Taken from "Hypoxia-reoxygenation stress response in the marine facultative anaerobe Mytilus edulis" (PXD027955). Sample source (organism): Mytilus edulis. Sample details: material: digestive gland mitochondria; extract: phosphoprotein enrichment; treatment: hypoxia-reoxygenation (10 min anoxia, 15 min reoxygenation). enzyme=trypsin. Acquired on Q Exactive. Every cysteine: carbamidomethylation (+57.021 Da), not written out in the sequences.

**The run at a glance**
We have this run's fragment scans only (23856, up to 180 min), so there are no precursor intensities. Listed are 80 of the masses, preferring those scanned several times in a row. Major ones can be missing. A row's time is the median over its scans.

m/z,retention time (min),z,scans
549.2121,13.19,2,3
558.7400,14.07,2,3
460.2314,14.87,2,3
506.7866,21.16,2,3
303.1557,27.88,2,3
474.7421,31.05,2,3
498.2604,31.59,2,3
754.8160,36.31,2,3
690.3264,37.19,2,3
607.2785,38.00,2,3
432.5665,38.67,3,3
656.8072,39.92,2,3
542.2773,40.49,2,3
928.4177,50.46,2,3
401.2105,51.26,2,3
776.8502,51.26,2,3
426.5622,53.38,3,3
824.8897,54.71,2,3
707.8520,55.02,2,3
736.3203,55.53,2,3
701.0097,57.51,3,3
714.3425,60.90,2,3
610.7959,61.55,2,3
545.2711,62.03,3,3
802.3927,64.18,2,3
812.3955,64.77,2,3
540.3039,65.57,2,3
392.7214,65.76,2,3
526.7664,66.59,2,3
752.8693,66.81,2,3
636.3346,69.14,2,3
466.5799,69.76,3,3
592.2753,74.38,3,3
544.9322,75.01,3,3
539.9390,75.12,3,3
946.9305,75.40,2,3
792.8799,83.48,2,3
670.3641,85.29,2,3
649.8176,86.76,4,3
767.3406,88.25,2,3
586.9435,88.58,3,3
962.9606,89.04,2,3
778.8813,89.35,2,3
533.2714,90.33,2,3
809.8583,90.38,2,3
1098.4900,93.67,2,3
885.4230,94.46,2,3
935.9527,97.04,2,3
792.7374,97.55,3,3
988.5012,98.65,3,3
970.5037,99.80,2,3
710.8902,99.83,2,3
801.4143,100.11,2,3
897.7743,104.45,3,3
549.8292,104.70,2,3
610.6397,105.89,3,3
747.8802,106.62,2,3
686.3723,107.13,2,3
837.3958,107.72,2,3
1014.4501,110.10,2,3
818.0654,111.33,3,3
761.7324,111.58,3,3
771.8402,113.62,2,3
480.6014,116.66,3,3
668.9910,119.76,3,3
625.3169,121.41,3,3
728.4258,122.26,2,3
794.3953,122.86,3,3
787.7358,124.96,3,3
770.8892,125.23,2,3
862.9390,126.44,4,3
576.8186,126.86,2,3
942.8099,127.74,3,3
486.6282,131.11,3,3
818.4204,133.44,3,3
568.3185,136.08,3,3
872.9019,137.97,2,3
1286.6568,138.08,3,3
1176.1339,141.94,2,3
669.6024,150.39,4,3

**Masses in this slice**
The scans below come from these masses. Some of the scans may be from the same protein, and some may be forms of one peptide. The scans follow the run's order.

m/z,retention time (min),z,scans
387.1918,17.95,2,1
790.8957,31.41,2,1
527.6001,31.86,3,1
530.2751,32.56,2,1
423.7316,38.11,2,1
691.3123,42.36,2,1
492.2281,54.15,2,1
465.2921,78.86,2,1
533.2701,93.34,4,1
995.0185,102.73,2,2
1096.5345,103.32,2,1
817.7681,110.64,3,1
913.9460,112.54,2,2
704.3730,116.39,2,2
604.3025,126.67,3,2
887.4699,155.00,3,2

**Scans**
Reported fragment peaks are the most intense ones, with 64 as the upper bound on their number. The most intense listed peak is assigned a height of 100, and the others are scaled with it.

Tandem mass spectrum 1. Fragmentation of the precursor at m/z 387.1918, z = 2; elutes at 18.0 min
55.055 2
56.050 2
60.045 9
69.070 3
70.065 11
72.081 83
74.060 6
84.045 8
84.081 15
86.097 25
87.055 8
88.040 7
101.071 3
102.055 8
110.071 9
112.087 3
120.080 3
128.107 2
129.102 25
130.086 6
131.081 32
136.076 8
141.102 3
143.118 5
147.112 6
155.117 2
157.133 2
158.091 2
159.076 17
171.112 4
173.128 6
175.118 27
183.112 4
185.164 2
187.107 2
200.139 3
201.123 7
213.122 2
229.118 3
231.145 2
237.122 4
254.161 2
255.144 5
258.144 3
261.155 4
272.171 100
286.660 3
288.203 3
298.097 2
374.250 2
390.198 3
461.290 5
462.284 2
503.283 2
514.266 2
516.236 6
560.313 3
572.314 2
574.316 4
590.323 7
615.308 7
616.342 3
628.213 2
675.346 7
Assigned peaks: y1 175.12, y2 272.17, y4 516.24, y5 615.31, b2 159.08, b3 258.14, y1-17 158.09, y2-18 254.16, y2-17 255.14, a1 60.05, a2 131.08, AV-28 internal 143.12, AV internal 171.11, VE-28 internal 201.12, VE internal 229.12, imm. P 70.07, imm. V 72.08, imm. E-18 84.05, imm. D 88.04, imm. E 102.06, imm. R-17 112.09
First choice: SAVEDPR, 90%
Source protein: Dihydrolipoyllysine-residue succinyltransferase component of 2-oxoglutarate dehydrogenase complex, mitochondrial (MEDL_41700, A0A8S3TBG8)

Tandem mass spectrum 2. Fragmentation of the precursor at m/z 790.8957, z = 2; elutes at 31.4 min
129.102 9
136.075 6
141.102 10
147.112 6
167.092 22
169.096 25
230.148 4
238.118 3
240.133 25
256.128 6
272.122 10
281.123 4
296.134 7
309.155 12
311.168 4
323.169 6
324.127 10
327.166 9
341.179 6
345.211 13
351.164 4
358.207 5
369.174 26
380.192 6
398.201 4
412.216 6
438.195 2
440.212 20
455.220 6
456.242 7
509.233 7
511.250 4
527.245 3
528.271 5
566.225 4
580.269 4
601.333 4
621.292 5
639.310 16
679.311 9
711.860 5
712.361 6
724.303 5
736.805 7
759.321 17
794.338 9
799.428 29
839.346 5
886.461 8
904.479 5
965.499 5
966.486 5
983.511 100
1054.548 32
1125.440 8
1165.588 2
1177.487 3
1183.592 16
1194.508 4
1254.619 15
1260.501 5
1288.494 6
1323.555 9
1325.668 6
Assigned peaks: y1 147.11, y3 345.21, y5 601.33, y7 799.43, y8 886.46, y9 983.51, y10 1054.55, y11 1183.59, y12 1254.62, y13 1325.67, y14^2 711.86, b3 256.13, b4 327.17, b5 398.20, b6 527.25, y1-18 129.10, y2-18 230.15, y4-17 456.24, y9-18 965.50, y9-17 966.49, y11-18 1165.59, b3-18 238.12, b4-18 309.16, b5-18 380.19, b6-18 509.23, b7-18 580.27, AP-28 internal 141.10, AP internal 169.10, APA internal 240.13, AAE internal 272.12, APAA internal 311.17, PAAE internal 369.17, PAAEA internal 440.21, PTQQ internal 455.22, PSPTQ internal 511.25, PSPTQQ internal 639.31, y14^2 iso1 712.36
First choice: SAPAAEAPSPTQQPTK, 99%
Source protein: Dihydrolipoyllysine-residue succinyltransferase component of 2-oxoglutarate dehydrogenase complex, mitochondrial (MEDL_41700, A0A8S3TBG8)

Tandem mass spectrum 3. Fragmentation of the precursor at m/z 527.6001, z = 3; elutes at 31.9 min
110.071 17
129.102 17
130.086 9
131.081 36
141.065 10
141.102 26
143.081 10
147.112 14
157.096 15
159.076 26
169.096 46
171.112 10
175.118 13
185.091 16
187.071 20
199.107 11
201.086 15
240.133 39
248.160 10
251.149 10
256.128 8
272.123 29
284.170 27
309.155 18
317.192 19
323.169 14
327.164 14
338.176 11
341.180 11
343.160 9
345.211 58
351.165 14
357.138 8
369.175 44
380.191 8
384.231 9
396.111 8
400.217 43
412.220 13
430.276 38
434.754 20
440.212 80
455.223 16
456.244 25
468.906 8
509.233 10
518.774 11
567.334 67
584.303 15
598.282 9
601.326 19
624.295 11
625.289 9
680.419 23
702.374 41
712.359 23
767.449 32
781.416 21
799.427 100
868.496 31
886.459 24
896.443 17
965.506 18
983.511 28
The same neutral mass as scan 2, in a different charge state and at about the same time. Shared peaks include scan 2's b3, b4, y1, y3, y5, y7, y8 and y9.
Assigned peaks: y1 147.11, y2 248.16, y3 345.21, y5 601.33, y6 702.37, y7 799.43, y7^2 400.22, y8 886.46, y9 983.51, b2 159.08, b3 256.13, b4 327.16, b7 598.28, y1-18 129.10, y1-17 130.09, y4-17 456.24, y5-17 584.30, y7-18 781.42, y9-18 965.51, y10-18^2 518.77, b2-18 141.07, b4-18 309.16, b5-18 380.19, b6-18 509.23, a2 131.08, AP-28 internal 141.10, AA internal 143.08, PS-28 internal 157.10, AP internal 169.10, PT-28 internal 171.11, PS internal 185.09, PT internal 199.11, AE internal 201.09, APA internal 240.13, AAE internal 272.12, AAEA internal 343.16, PAAE internal 369.18, PAAEA internal 440.21, PTQQ internal 455.22
First choice: SAPAAEAPSPTQQPTK, 99%
Source protein: Dihydrolipoyllysine-residue succinyltransferase component of 2-oxoglutarate dehydrogenase complex, mitochondrial (MEDL_41700, A0A8S3TBG8)

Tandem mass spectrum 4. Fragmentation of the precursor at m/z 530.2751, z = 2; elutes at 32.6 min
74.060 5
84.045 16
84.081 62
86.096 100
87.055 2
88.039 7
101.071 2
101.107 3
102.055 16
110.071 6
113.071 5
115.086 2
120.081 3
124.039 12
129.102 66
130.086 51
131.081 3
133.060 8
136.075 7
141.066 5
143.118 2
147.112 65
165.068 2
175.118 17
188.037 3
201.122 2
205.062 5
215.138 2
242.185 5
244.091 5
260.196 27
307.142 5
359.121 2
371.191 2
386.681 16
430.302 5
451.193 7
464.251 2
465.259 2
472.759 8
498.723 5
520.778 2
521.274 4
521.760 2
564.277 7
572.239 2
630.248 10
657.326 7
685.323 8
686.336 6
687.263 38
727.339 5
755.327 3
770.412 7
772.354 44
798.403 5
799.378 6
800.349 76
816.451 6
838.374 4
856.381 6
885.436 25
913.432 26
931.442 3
Assigned peaks: y1 147.11, y2 260.20, y4 430.30, y7 816.45, y8^2 472.76, b2 244.09, b3 359.12, b5 630.25, b6 687.26, b7 800.35, b8 913.43, y1-18 129.10, y1-17 130.09, y2-18 242.19, y8-17^2 464.25, a1 88.04, a7 772.35, a8 885.44, prec-18^2 521.27, prec-17^2 521.76, imm. Q-17 84.05, imm. K-17 84.08, imm. L/I 86.10, imm. Q 101.07, imm. K 101.11
First choice: DQDRDGILK, 99%
Source protein: ADCK (MEDL_39366, A0A8S3T782)

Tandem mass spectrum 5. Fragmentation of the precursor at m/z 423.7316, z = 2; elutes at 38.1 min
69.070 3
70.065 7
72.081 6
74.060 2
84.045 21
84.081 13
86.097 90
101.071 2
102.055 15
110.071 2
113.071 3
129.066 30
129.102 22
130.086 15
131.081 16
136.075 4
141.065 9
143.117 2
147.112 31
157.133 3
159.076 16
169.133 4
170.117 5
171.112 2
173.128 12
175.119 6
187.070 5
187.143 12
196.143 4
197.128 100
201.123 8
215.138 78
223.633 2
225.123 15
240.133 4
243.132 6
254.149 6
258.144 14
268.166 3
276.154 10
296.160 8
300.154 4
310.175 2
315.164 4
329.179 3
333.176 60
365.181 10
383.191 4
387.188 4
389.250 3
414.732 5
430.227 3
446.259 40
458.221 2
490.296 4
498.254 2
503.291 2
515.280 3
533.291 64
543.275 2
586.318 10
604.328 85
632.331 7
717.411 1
Assigned peaks: y1 147.11, y2 276.15, y3 333.18, y4 446.26, y4^2 223.63, y5 533.29, y6 604.33, y7 717.41, b2 243.13, y1-18 129.10, y1-17 130.09, y2-18 258.14, y3-18 315.16, y5-18 515.28, y6-18 586.32, b2-18 225.12, b3-18 296.16, b4-18 383.19, a1 102.06, a2 215.14, AS-28 internal 131.08, AS-18 internal 141.07, LG-28 internal 143.12, AS internal 159.08, LG internal 171.11, SL-28 internal 173.13, GE internal 187.07, SL internal 201.12, LGE internal 300.15, ASLG internal 329.18, SLGE internal 387.19, imm. E-18 84.05, imm. K-17 84.08, imm. L/I 86.10
First choice: EIASLGEK, 99%
Source protein: Dihydrolipoyllysine-residue succinyltransferase component of 2-oxoglutarate dehydrogenase complex, mitochondrial (MEDL_41700, A0A8S3TBG8)

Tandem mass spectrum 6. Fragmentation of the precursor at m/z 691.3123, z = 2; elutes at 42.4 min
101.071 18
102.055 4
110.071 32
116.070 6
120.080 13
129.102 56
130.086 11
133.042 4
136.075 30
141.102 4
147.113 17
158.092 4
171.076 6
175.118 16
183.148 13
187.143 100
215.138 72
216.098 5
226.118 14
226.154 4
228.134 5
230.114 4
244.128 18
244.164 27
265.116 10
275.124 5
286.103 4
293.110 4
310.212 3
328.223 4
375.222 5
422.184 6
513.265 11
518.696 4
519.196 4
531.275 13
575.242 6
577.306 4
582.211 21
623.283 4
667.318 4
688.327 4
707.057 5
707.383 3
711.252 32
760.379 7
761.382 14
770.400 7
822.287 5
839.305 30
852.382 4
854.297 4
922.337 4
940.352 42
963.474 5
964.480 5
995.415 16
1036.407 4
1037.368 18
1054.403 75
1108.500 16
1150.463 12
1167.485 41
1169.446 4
Assigned peaks: y1 175.12, y3 422.18, y4 582.21, y5 711.25, y6 839.31, y7 940.35, y8 1054.40, y9 1167.49, b2 215.14, b3 328.22, y1-17 158.09, y6-17 822.29, y7-18 922.34, y8-17 1037.37, y8-18^2 518.70, y8-17^2 519.20, y9-17 1150.46, y9-18^2 575.24, b3-18 310.21, a2 187.14, NT internal 216.10, LN internal 228.13, TQ internal 230.11, imm. Q 101.07, imm. E 102.06, imm. C(cam) 133.04
First choice: TLLNTQECCSR, 99%
Source protein: SLC25A28_37 (MEDL_44847, A0A8S3TKG0)

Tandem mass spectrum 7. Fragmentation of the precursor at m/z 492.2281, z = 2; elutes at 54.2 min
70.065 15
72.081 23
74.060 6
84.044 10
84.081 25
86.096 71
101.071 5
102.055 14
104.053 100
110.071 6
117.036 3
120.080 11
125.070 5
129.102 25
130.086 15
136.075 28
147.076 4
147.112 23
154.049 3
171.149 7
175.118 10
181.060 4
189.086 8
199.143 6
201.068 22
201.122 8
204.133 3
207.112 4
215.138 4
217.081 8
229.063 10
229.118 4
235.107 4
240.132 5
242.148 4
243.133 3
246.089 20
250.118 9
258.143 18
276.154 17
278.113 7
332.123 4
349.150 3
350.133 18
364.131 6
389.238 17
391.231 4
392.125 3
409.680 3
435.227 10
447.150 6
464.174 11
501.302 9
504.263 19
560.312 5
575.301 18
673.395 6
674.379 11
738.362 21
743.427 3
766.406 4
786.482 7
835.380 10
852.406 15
Assigned peaks: y1 147.11, y2 276.15, y3 389.24, y4 504.26, y5 575.30, y6 738.36, y7 852.41, b2 246.09, y1-18 129.10, y1-17 130.09, y2-18 258.14, y7-17 835.38, b2-17 229.06, b3-17 392.13, DI-28 internal 201.12, YA-28 internal 207.11, IE-28 internal 215.14, DI internal 229.12, YA internal 235.11, IE internal 243.13, NY-28 internal 250.12, NY internal 278.11, NYA internal 349.15, YAD internal 350.13, NYAD internal 464.17, imm. E-18 84.04, imm. K-17 84.08, imm. L/I 86.10, imm. E 102.06, imm. M 104.05, imm. Y 136.08
First choice: MNYADIEK, 99%
Source protein: Dihydrolipoyllysine-residue succinyltransferase component of 2-oxoglutarate dehydrogenase complex, mitochondrial (MEDL_41700, A0A8S3TBG8)

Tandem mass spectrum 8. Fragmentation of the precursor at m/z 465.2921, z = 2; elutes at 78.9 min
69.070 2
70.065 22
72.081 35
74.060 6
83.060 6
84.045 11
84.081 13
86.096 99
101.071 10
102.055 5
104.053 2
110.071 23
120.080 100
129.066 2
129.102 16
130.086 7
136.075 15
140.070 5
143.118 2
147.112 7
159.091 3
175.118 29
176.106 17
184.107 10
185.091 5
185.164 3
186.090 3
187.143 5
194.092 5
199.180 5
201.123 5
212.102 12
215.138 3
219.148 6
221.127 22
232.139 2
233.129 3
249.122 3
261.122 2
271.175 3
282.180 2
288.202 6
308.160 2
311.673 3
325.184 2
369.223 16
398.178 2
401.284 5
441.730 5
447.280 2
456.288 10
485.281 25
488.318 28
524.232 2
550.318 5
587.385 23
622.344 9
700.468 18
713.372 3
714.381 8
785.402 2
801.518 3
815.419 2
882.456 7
Assigned peaks: y1 175.12, y2 288.20, y3 401.28, y4 488.32, y5 587.39, y6 700.47, y7 801.52, y2-17 271.18, b2-18 212.10, b3-18 325.18, a1 101.07, prec-18^2 456.29, imm. V 72.08, imm. T 74.06, imm. Q-17 84.05, imm. L/I 86.10
First choice: QTIVSLLR, 99%
Source protein: ANKRD13 (MEDL_61735, A0A8S3V596)

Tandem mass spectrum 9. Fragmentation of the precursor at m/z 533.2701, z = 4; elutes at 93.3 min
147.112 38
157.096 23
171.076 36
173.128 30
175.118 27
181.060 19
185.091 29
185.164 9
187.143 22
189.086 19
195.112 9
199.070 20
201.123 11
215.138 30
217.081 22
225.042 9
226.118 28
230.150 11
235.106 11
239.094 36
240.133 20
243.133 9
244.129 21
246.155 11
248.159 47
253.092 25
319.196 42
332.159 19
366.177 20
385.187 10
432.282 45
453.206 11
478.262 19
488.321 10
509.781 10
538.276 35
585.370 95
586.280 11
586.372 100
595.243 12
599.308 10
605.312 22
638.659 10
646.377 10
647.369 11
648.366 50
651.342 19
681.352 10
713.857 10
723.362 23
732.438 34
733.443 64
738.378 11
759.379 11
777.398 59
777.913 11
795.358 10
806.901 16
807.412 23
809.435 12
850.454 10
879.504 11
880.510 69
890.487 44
Assigned peaks: y1 147.11, y2 248.16, y3 319.20, y4 432.28, y6 648.37, y7 777.40, y8 890.49, y13^2 738.38, y14^2 806.90, y14^3 538.28, y17^3 638.66, b2 217.08, y2-18 230.15, y7-18 759.38, b2-18 199.07, a2 189.09, LHD internal 366.18, SLHD internal 453.21
First choice: ESTSLHDLNDKLESELATK, 99%
Source protein: Liprin-alpha-3,Liprin-alpha-1,Kazrin,Liprin-alpha -2,Liprin-alpha,Liprin-alpha-4 (MEDL_61073, A0A8S3UUT9)
Probable co-eluting peptide: SPFFPTIVR, charge 2, m/z 532.30; its peaks: y1 175.12, b2 185.09, b3 332.16, y4 488.32, y5 585.37, y6 732.44, y7 879.50

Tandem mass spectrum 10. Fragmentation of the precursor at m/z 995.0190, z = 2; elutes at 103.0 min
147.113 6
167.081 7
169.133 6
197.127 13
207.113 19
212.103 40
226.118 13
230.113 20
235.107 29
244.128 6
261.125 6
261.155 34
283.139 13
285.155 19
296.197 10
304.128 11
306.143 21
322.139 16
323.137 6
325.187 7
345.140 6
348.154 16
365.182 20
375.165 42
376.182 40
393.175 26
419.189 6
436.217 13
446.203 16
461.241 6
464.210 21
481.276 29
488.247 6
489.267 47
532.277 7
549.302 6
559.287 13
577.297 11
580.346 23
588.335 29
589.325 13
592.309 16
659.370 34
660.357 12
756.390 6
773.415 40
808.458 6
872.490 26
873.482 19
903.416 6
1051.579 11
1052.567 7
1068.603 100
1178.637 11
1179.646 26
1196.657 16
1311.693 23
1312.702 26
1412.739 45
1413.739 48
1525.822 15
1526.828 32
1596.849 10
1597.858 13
Assigned peaks: y1 147.11, y2 261.16, y3 376.18, y4 489.27, y5 588.34, y6 659.37, y7 773.42, y8 872.49, y10 1068.60, y11 1196.66, y12 1311.69, y13 1412.74, y14 1525.82, y15 1596.85, b3 230.11, b4 393.18, b5 464.21, b6 577.30, y2-17 244.13, y7-17 756.39, y10-17 1051.58, y11-17 1179.65, b3-18 212.10, b4-18 375.17, b5-18 446.20, b6-18 559.29, b9-18 903.42, a4 365.18, a5 436.22, a6 549.30, PV-28 internal 169.13, PV internal 197.13, AY-28 internal 207.11, QP internal 226.12, AY internal 235.11, VNA internal 285.16, PVV internal 296.20, SAY-18 internal 304.13, AYA internal 306.14, SAY internal 322.14, QPV internal 325.19, TDQ internal 345.14, PVVNA internal 481.28, PVVNAV internal 580.35, y12 iso1 1312.70, y13 iso1 1413.74, y15 iso1 1597.86
First choice: ASAYALTDQPVVNAVIDNK, 99%
Source protein: Dihydrolipoyllysine-residue succinyltransferase component of 2-oxoglutarate dehydrogenase complex, mitochondrial (MEDL_41700, A0A8S3TBG8)

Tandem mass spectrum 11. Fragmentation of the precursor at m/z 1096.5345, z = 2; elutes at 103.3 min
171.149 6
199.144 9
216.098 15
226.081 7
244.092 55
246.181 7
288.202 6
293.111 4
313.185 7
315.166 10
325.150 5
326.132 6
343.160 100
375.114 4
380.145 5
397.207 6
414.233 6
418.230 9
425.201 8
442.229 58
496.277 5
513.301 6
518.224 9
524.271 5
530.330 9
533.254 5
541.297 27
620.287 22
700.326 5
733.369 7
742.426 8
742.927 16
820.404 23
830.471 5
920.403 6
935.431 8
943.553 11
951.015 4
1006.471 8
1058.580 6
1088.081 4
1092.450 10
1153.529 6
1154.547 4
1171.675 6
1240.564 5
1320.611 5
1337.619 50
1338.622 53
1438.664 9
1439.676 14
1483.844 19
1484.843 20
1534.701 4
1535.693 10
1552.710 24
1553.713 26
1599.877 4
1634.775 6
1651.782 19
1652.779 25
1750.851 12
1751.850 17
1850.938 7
Assigned peaks: y2 246.18, y4 418.23, y5 533.25, y6 620.29, y7 733.37, y8 820.40, y9 935.43, y10 1006.47, y11 1153.53, y12 1240.56, y13 1337.62, y14 1438.66, y15 1552.71, y16 1651.78, y17 1750.85, b2 244.09, b3 343.16, b4 442.23, b5 541.30, y15-18 1534.70, y15-17 1535.69, b2-18 226.08, b3-18 325.15, b3-17 326.13, b4-17 425.20, b5-17 524.27, a2 216.10, a3 315.17, a4 414.23, a5 513.30, VV-28 internal 171.15, VV internal 199.14, VVN internal 313.19, SDGD internal 375.11, PSFAD internal 518.22, y13 iso1 1338.62, y14 iso1 1439.68, y15 iso1 1553.71, y16 iso1 1652.78, y17 iso1 1751.85
First choice: NEVVVVNTPSFADSISDGDVK, 99%
Source protein: Dihydrolipoyllysine-residue succinyltransferase component of 2-oxoglutarate dehydrogenase complex, mitochondrial (MEDL_41700, A0A8S3TBG8)

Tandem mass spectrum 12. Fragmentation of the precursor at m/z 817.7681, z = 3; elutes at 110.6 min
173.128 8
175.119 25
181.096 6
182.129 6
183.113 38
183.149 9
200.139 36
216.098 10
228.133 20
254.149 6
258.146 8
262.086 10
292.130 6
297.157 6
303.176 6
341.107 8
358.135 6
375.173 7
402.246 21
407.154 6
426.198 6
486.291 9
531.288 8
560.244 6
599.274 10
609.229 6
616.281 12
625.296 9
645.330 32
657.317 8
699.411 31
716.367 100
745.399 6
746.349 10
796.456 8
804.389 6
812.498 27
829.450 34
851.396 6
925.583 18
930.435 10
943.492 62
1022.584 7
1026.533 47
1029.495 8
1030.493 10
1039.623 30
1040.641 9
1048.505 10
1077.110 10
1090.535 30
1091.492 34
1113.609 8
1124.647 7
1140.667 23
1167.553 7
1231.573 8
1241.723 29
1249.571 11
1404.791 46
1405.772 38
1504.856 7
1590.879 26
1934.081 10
Assigned peaks: y4 486.29, y6 699.41, y7 812.50, y8 925.58, y9 1039.62, y10 1140.67, y11 1241.72, y12 1404.79, y14 1590.88, b2 228.13, y2-18 258.15, y9-17 1022.58, b8-18 930.44, b9-18 1029.50, b9-17 1030.49, a2 200.14, QDN internal 358.14, YQD internal 407.15
First choice: QVYQDNLSVYTTNLLGRPLEK, 99%
Source protein: EXOC1 (MEDL_20355, A0A8S3RGS6)
Probable co-eluting peptide: GTLGEADKEFNSIM[Oxidation]NLANEVQR, charge 3, m/z 818.07; its peaks: y1 175.12, y2 303.18, y3 402.25, y4 531.29, y5 645.33, y6 716.37, y7 829.45, y8 943.49, y9 1090.54, b12 1249.57

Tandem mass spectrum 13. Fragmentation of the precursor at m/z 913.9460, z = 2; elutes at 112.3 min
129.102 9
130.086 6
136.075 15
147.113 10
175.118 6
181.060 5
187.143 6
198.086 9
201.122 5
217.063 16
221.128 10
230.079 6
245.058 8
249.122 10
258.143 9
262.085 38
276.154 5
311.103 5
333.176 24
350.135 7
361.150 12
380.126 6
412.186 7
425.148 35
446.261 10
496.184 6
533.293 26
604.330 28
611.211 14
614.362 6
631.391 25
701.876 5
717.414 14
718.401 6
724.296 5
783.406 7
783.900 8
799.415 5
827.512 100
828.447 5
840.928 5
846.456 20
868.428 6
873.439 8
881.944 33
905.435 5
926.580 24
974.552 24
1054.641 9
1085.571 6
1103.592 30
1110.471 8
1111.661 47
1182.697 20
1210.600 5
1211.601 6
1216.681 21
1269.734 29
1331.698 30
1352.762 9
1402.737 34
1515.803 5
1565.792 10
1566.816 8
Relative to scan 5, the neutral mass is about 980.43 Da heavier. The peaks in common include that scan's y1, y2, y3, y4, y5, y6 and y7.
Assigned peaks: y1 147.11, y2 276.15, y3 333.18, y4 446.26, y5 533.29, y6 604.33, y7 717.41, y8 846.46, y9 974.55, y10 1103.59, y11 1216.68, y12 1331.70, y13 1402.74, y13^2 701.88, y14 1565.79, y14^2 783.41, b2 262.09, b3 425.15, b4 496.18, b5 611.21, b6 724.30, b9 1110.47, y1-18 129.10, y1-17 130.09, y2-18 258.14, y8-18 828.45, y10-18 1085.57, b2-64 198.09, b2-17 245.06, b3-64 361.15, prec-64^2 881.94, prec-17^2 905.44, SL internal 201.12, YAD internal 350.14, imm. Y 136.08
First choice: M[Oxidation]NYADIEKEIASLGEK, 99%
Source protein: Dihydrolipoyllysine-residue succinyltransferase component of 2-oxoglutarate dehydrogenase complex, mitochondrial (MEDL_41700, A0A8S3TBG8)

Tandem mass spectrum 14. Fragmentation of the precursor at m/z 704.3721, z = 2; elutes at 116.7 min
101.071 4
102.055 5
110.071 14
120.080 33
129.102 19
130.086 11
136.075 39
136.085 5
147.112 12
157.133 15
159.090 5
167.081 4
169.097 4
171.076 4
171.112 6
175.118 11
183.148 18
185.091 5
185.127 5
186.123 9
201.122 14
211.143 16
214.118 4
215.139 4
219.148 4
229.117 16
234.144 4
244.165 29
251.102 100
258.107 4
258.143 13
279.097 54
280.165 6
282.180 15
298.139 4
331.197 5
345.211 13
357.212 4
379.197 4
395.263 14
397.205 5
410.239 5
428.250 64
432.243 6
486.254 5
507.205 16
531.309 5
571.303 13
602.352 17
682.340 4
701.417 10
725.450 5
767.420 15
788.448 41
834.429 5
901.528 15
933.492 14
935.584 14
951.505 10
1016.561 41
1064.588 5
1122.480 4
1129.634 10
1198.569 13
Assigned peaks: y1 147.11, y2 244.17, y3 345.21, y4 432.24, y5 531.31, y6 602.35, y7 701.42, y8 788.45, y9 901.53, y10 1016.56, y11 1129.63, b2 279.10, b4 507.21, y1-18 129.10, y1-17 130.09, a2 251.10, VA internal 171.11, IS internal 201.12, ID internal 229.12, SVA internal 258.14, SVAV internal 357.21, imm. Y 136.08
First choice: DYIDISVAVSTPK, 99%
Source protein: Dihydrolipoyllysine-residue succinyltransferase component of 2-oxoglutarate dehydrogenase complex, mitochondrial (MEDL_41700, A0A8S3TBG8)

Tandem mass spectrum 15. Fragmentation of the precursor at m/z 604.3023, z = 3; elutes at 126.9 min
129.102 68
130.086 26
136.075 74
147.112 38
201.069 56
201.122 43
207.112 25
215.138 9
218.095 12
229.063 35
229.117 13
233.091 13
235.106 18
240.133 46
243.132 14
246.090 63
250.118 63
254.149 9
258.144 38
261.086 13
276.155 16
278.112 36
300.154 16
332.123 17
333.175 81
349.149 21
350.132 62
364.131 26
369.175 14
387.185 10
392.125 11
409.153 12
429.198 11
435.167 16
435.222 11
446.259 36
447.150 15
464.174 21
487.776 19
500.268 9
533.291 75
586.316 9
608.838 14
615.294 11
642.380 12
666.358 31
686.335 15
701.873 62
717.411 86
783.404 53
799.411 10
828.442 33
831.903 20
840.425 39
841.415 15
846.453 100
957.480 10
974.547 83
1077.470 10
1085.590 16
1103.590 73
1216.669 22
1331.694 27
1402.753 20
Against scan 13, this peptide measures about 15.99 Da lighter. The peaks in common include that scan's y7, y8, y9, y10, y11, y12, y13^2 and y14^2. Shifted by that mass: that scan's b2 to 246.09, b3 to 409.15.
Assigned peaks: y1 147.11, y2 276.16, y3 333.18, y4 446.26, y5 533.29, y7 717.41, y8 846.45, y9 974.55, y9^2 487.78, y10 1103.59, y11 1216.67, y11^2 608.84, y12 1331.69, y12^2 666.36, y13^2 701.87, y14^2 783.40, y15^2 840.43, b2 246.09, b3 409.15, y1-18 129.10, y1-17 130.09, y2-18 258.14, y6-18 586.32, y8-18 828.44, b2-17 229.06, b3-17 392.13, a2 218.10, SL internal 201.12, YA-28 internal 207.11, IE-28 internal 215.14, DI internal 229.12, YA internal 235.11, IE internal 243.13, NY-28 internal 250.12, NY internal 278.11, ADI internal 300.15, NYA internal 349.15, YAD internal 350.13, EKE-18 internal 369.18, EKE internal 387.19, ADIE internal 429.20, NYAD internal 464.17, IEKE internal 500.27, imm. Y 136.08
First choice: MNYADIEKEIASLGEK, 99%
Source protein: Dihydrolipoyllysine-residue succinyltransferase component of 2-oxoglutarate dehydrogenase complex, mitochondrial (MEDL_41700, A0A8S3TBG8)

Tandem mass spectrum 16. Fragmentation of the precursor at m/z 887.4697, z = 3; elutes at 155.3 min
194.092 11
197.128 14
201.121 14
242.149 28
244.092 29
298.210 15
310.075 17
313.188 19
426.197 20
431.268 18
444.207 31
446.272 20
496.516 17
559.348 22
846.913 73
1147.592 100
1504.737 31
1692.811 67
Assigned peaks: no ion series assigned
First choice: no confident match

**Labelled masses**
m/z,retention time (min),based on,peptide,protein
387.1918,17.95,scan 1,SAVEDPR,"Dihydrolipoyllysine-residue succinyltransferase component of 2-oxoglutarate dehydrogenase complex, mitochondrial (A0A8S3TBG8)"
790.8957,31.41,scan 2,SAPAAEAPSPTQQPTK,"Dihydrolipoyllysine-residue succinyltransferase component of 2-oxoglutarate dehydrogenase complex, mitochondrial (A0A8S3TBG8)"
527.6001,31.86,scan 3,SAPAAEAPSPTQQPTK,"Dihydrolipoyllysine-residue succinyltransferase component of 2-oxoglutarate dehydrogenase complex, mitochondrial (A0A8S3TBG8)"
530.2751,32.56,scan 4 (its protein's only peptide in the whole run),DQDRDGILK,ADCK (A0A8S3T782) (rests on one peptide)
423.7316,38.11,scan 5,EIASLGEK,"Dihydrolipoyllysine-residue succinyltransferase component of 2-oxoglutarate dehydrogenase complex, mitochondrial (A0A8S3TBG8)"
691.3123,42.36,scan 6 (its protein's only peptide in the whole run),TLLNTQECCSR,SLC25A28_37 (A0A8S3TKG0) (rests on one peptide)
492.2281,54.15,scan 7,MNYADIEK,"Dihydrolipoyllysine-residue succinyltransferase component of 2-oxoglutarate dehydrogenase complex, mitochondrial (A0A8S3TBG8)"
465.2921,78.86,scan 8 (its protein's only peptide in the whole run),QTIVSLLR,ANKRD13 (A0A8S3V596) (rests on one peptide)
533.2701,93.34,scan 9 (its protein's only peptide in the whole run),ESTSLHDLNDKLESELATK,"Liprin-alpha-3,Liprin-alpha-1,Kazrin,Liprin-alpha -2,Liprin-alpha,Liprin-alpha-4 (A0A8S3UUT9) (rests on one peptide)"
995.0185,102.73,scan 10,ASAYALTDQPVVNAVIDNK,"Dihydrolipoyllysine-residue succinyltransferase component of 2-oxoglutarate dehydrogenase complex, mitochondrial (A0A8S3TBG8)"
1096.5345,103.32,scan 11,NEVVVVNTPSFADSISDGDVK,"Dihydrolipoyllysine-residue succinyltransferase component of 2-oxoglutarate dehydrogenase complex, mitochondrial (A0A8S3TBG8)"
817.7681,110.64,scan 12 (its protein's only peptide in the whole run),QVYQDNLSVYTTNLLGRPLEK,EXOC1 (A0A8S3RGS6) (rests on one peptide)
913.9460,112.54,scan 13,M[Oxidation]NYADIEKEIASLGEK,"Dihydrolipoyllysine-residue succinyltransferase component of 2-oxoglutarate dehydrogenase complex, mitochondrial (A0A8S3TBG8)"
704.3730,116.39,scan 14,DYIDISVAVSTPK,"Dihydrolipoyllysine-residue succinyltransferase component of 2-oxoglutarate dehydrogenase complex, mitochondrial (A0A8S3TBG8)"
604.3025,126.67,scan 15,MNYADIEKEIASLGEK,"Dihydrolipoyllysine-residue succinyltransferase component of 2-oxoglutarate dehydrogenase complex, mitochondrial (A0A8S3TBG8)"
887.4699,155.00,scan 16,unknown,-

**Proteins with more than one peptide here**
- Scans 1, 2, 3, 5, 7, 10, 11, 13, 14 and 15: 8 peptides of Dihydrolipoyllysine-residue succinyltransferase component of 2-oxoglutarate dehydrogenase complex, mitochondrial (MEDL_41700, A0A8S3TBG8). These scans cover residues 81-101, 169-184, 304-322, 328-340, 353-368 and 456-462 of its 468 residues.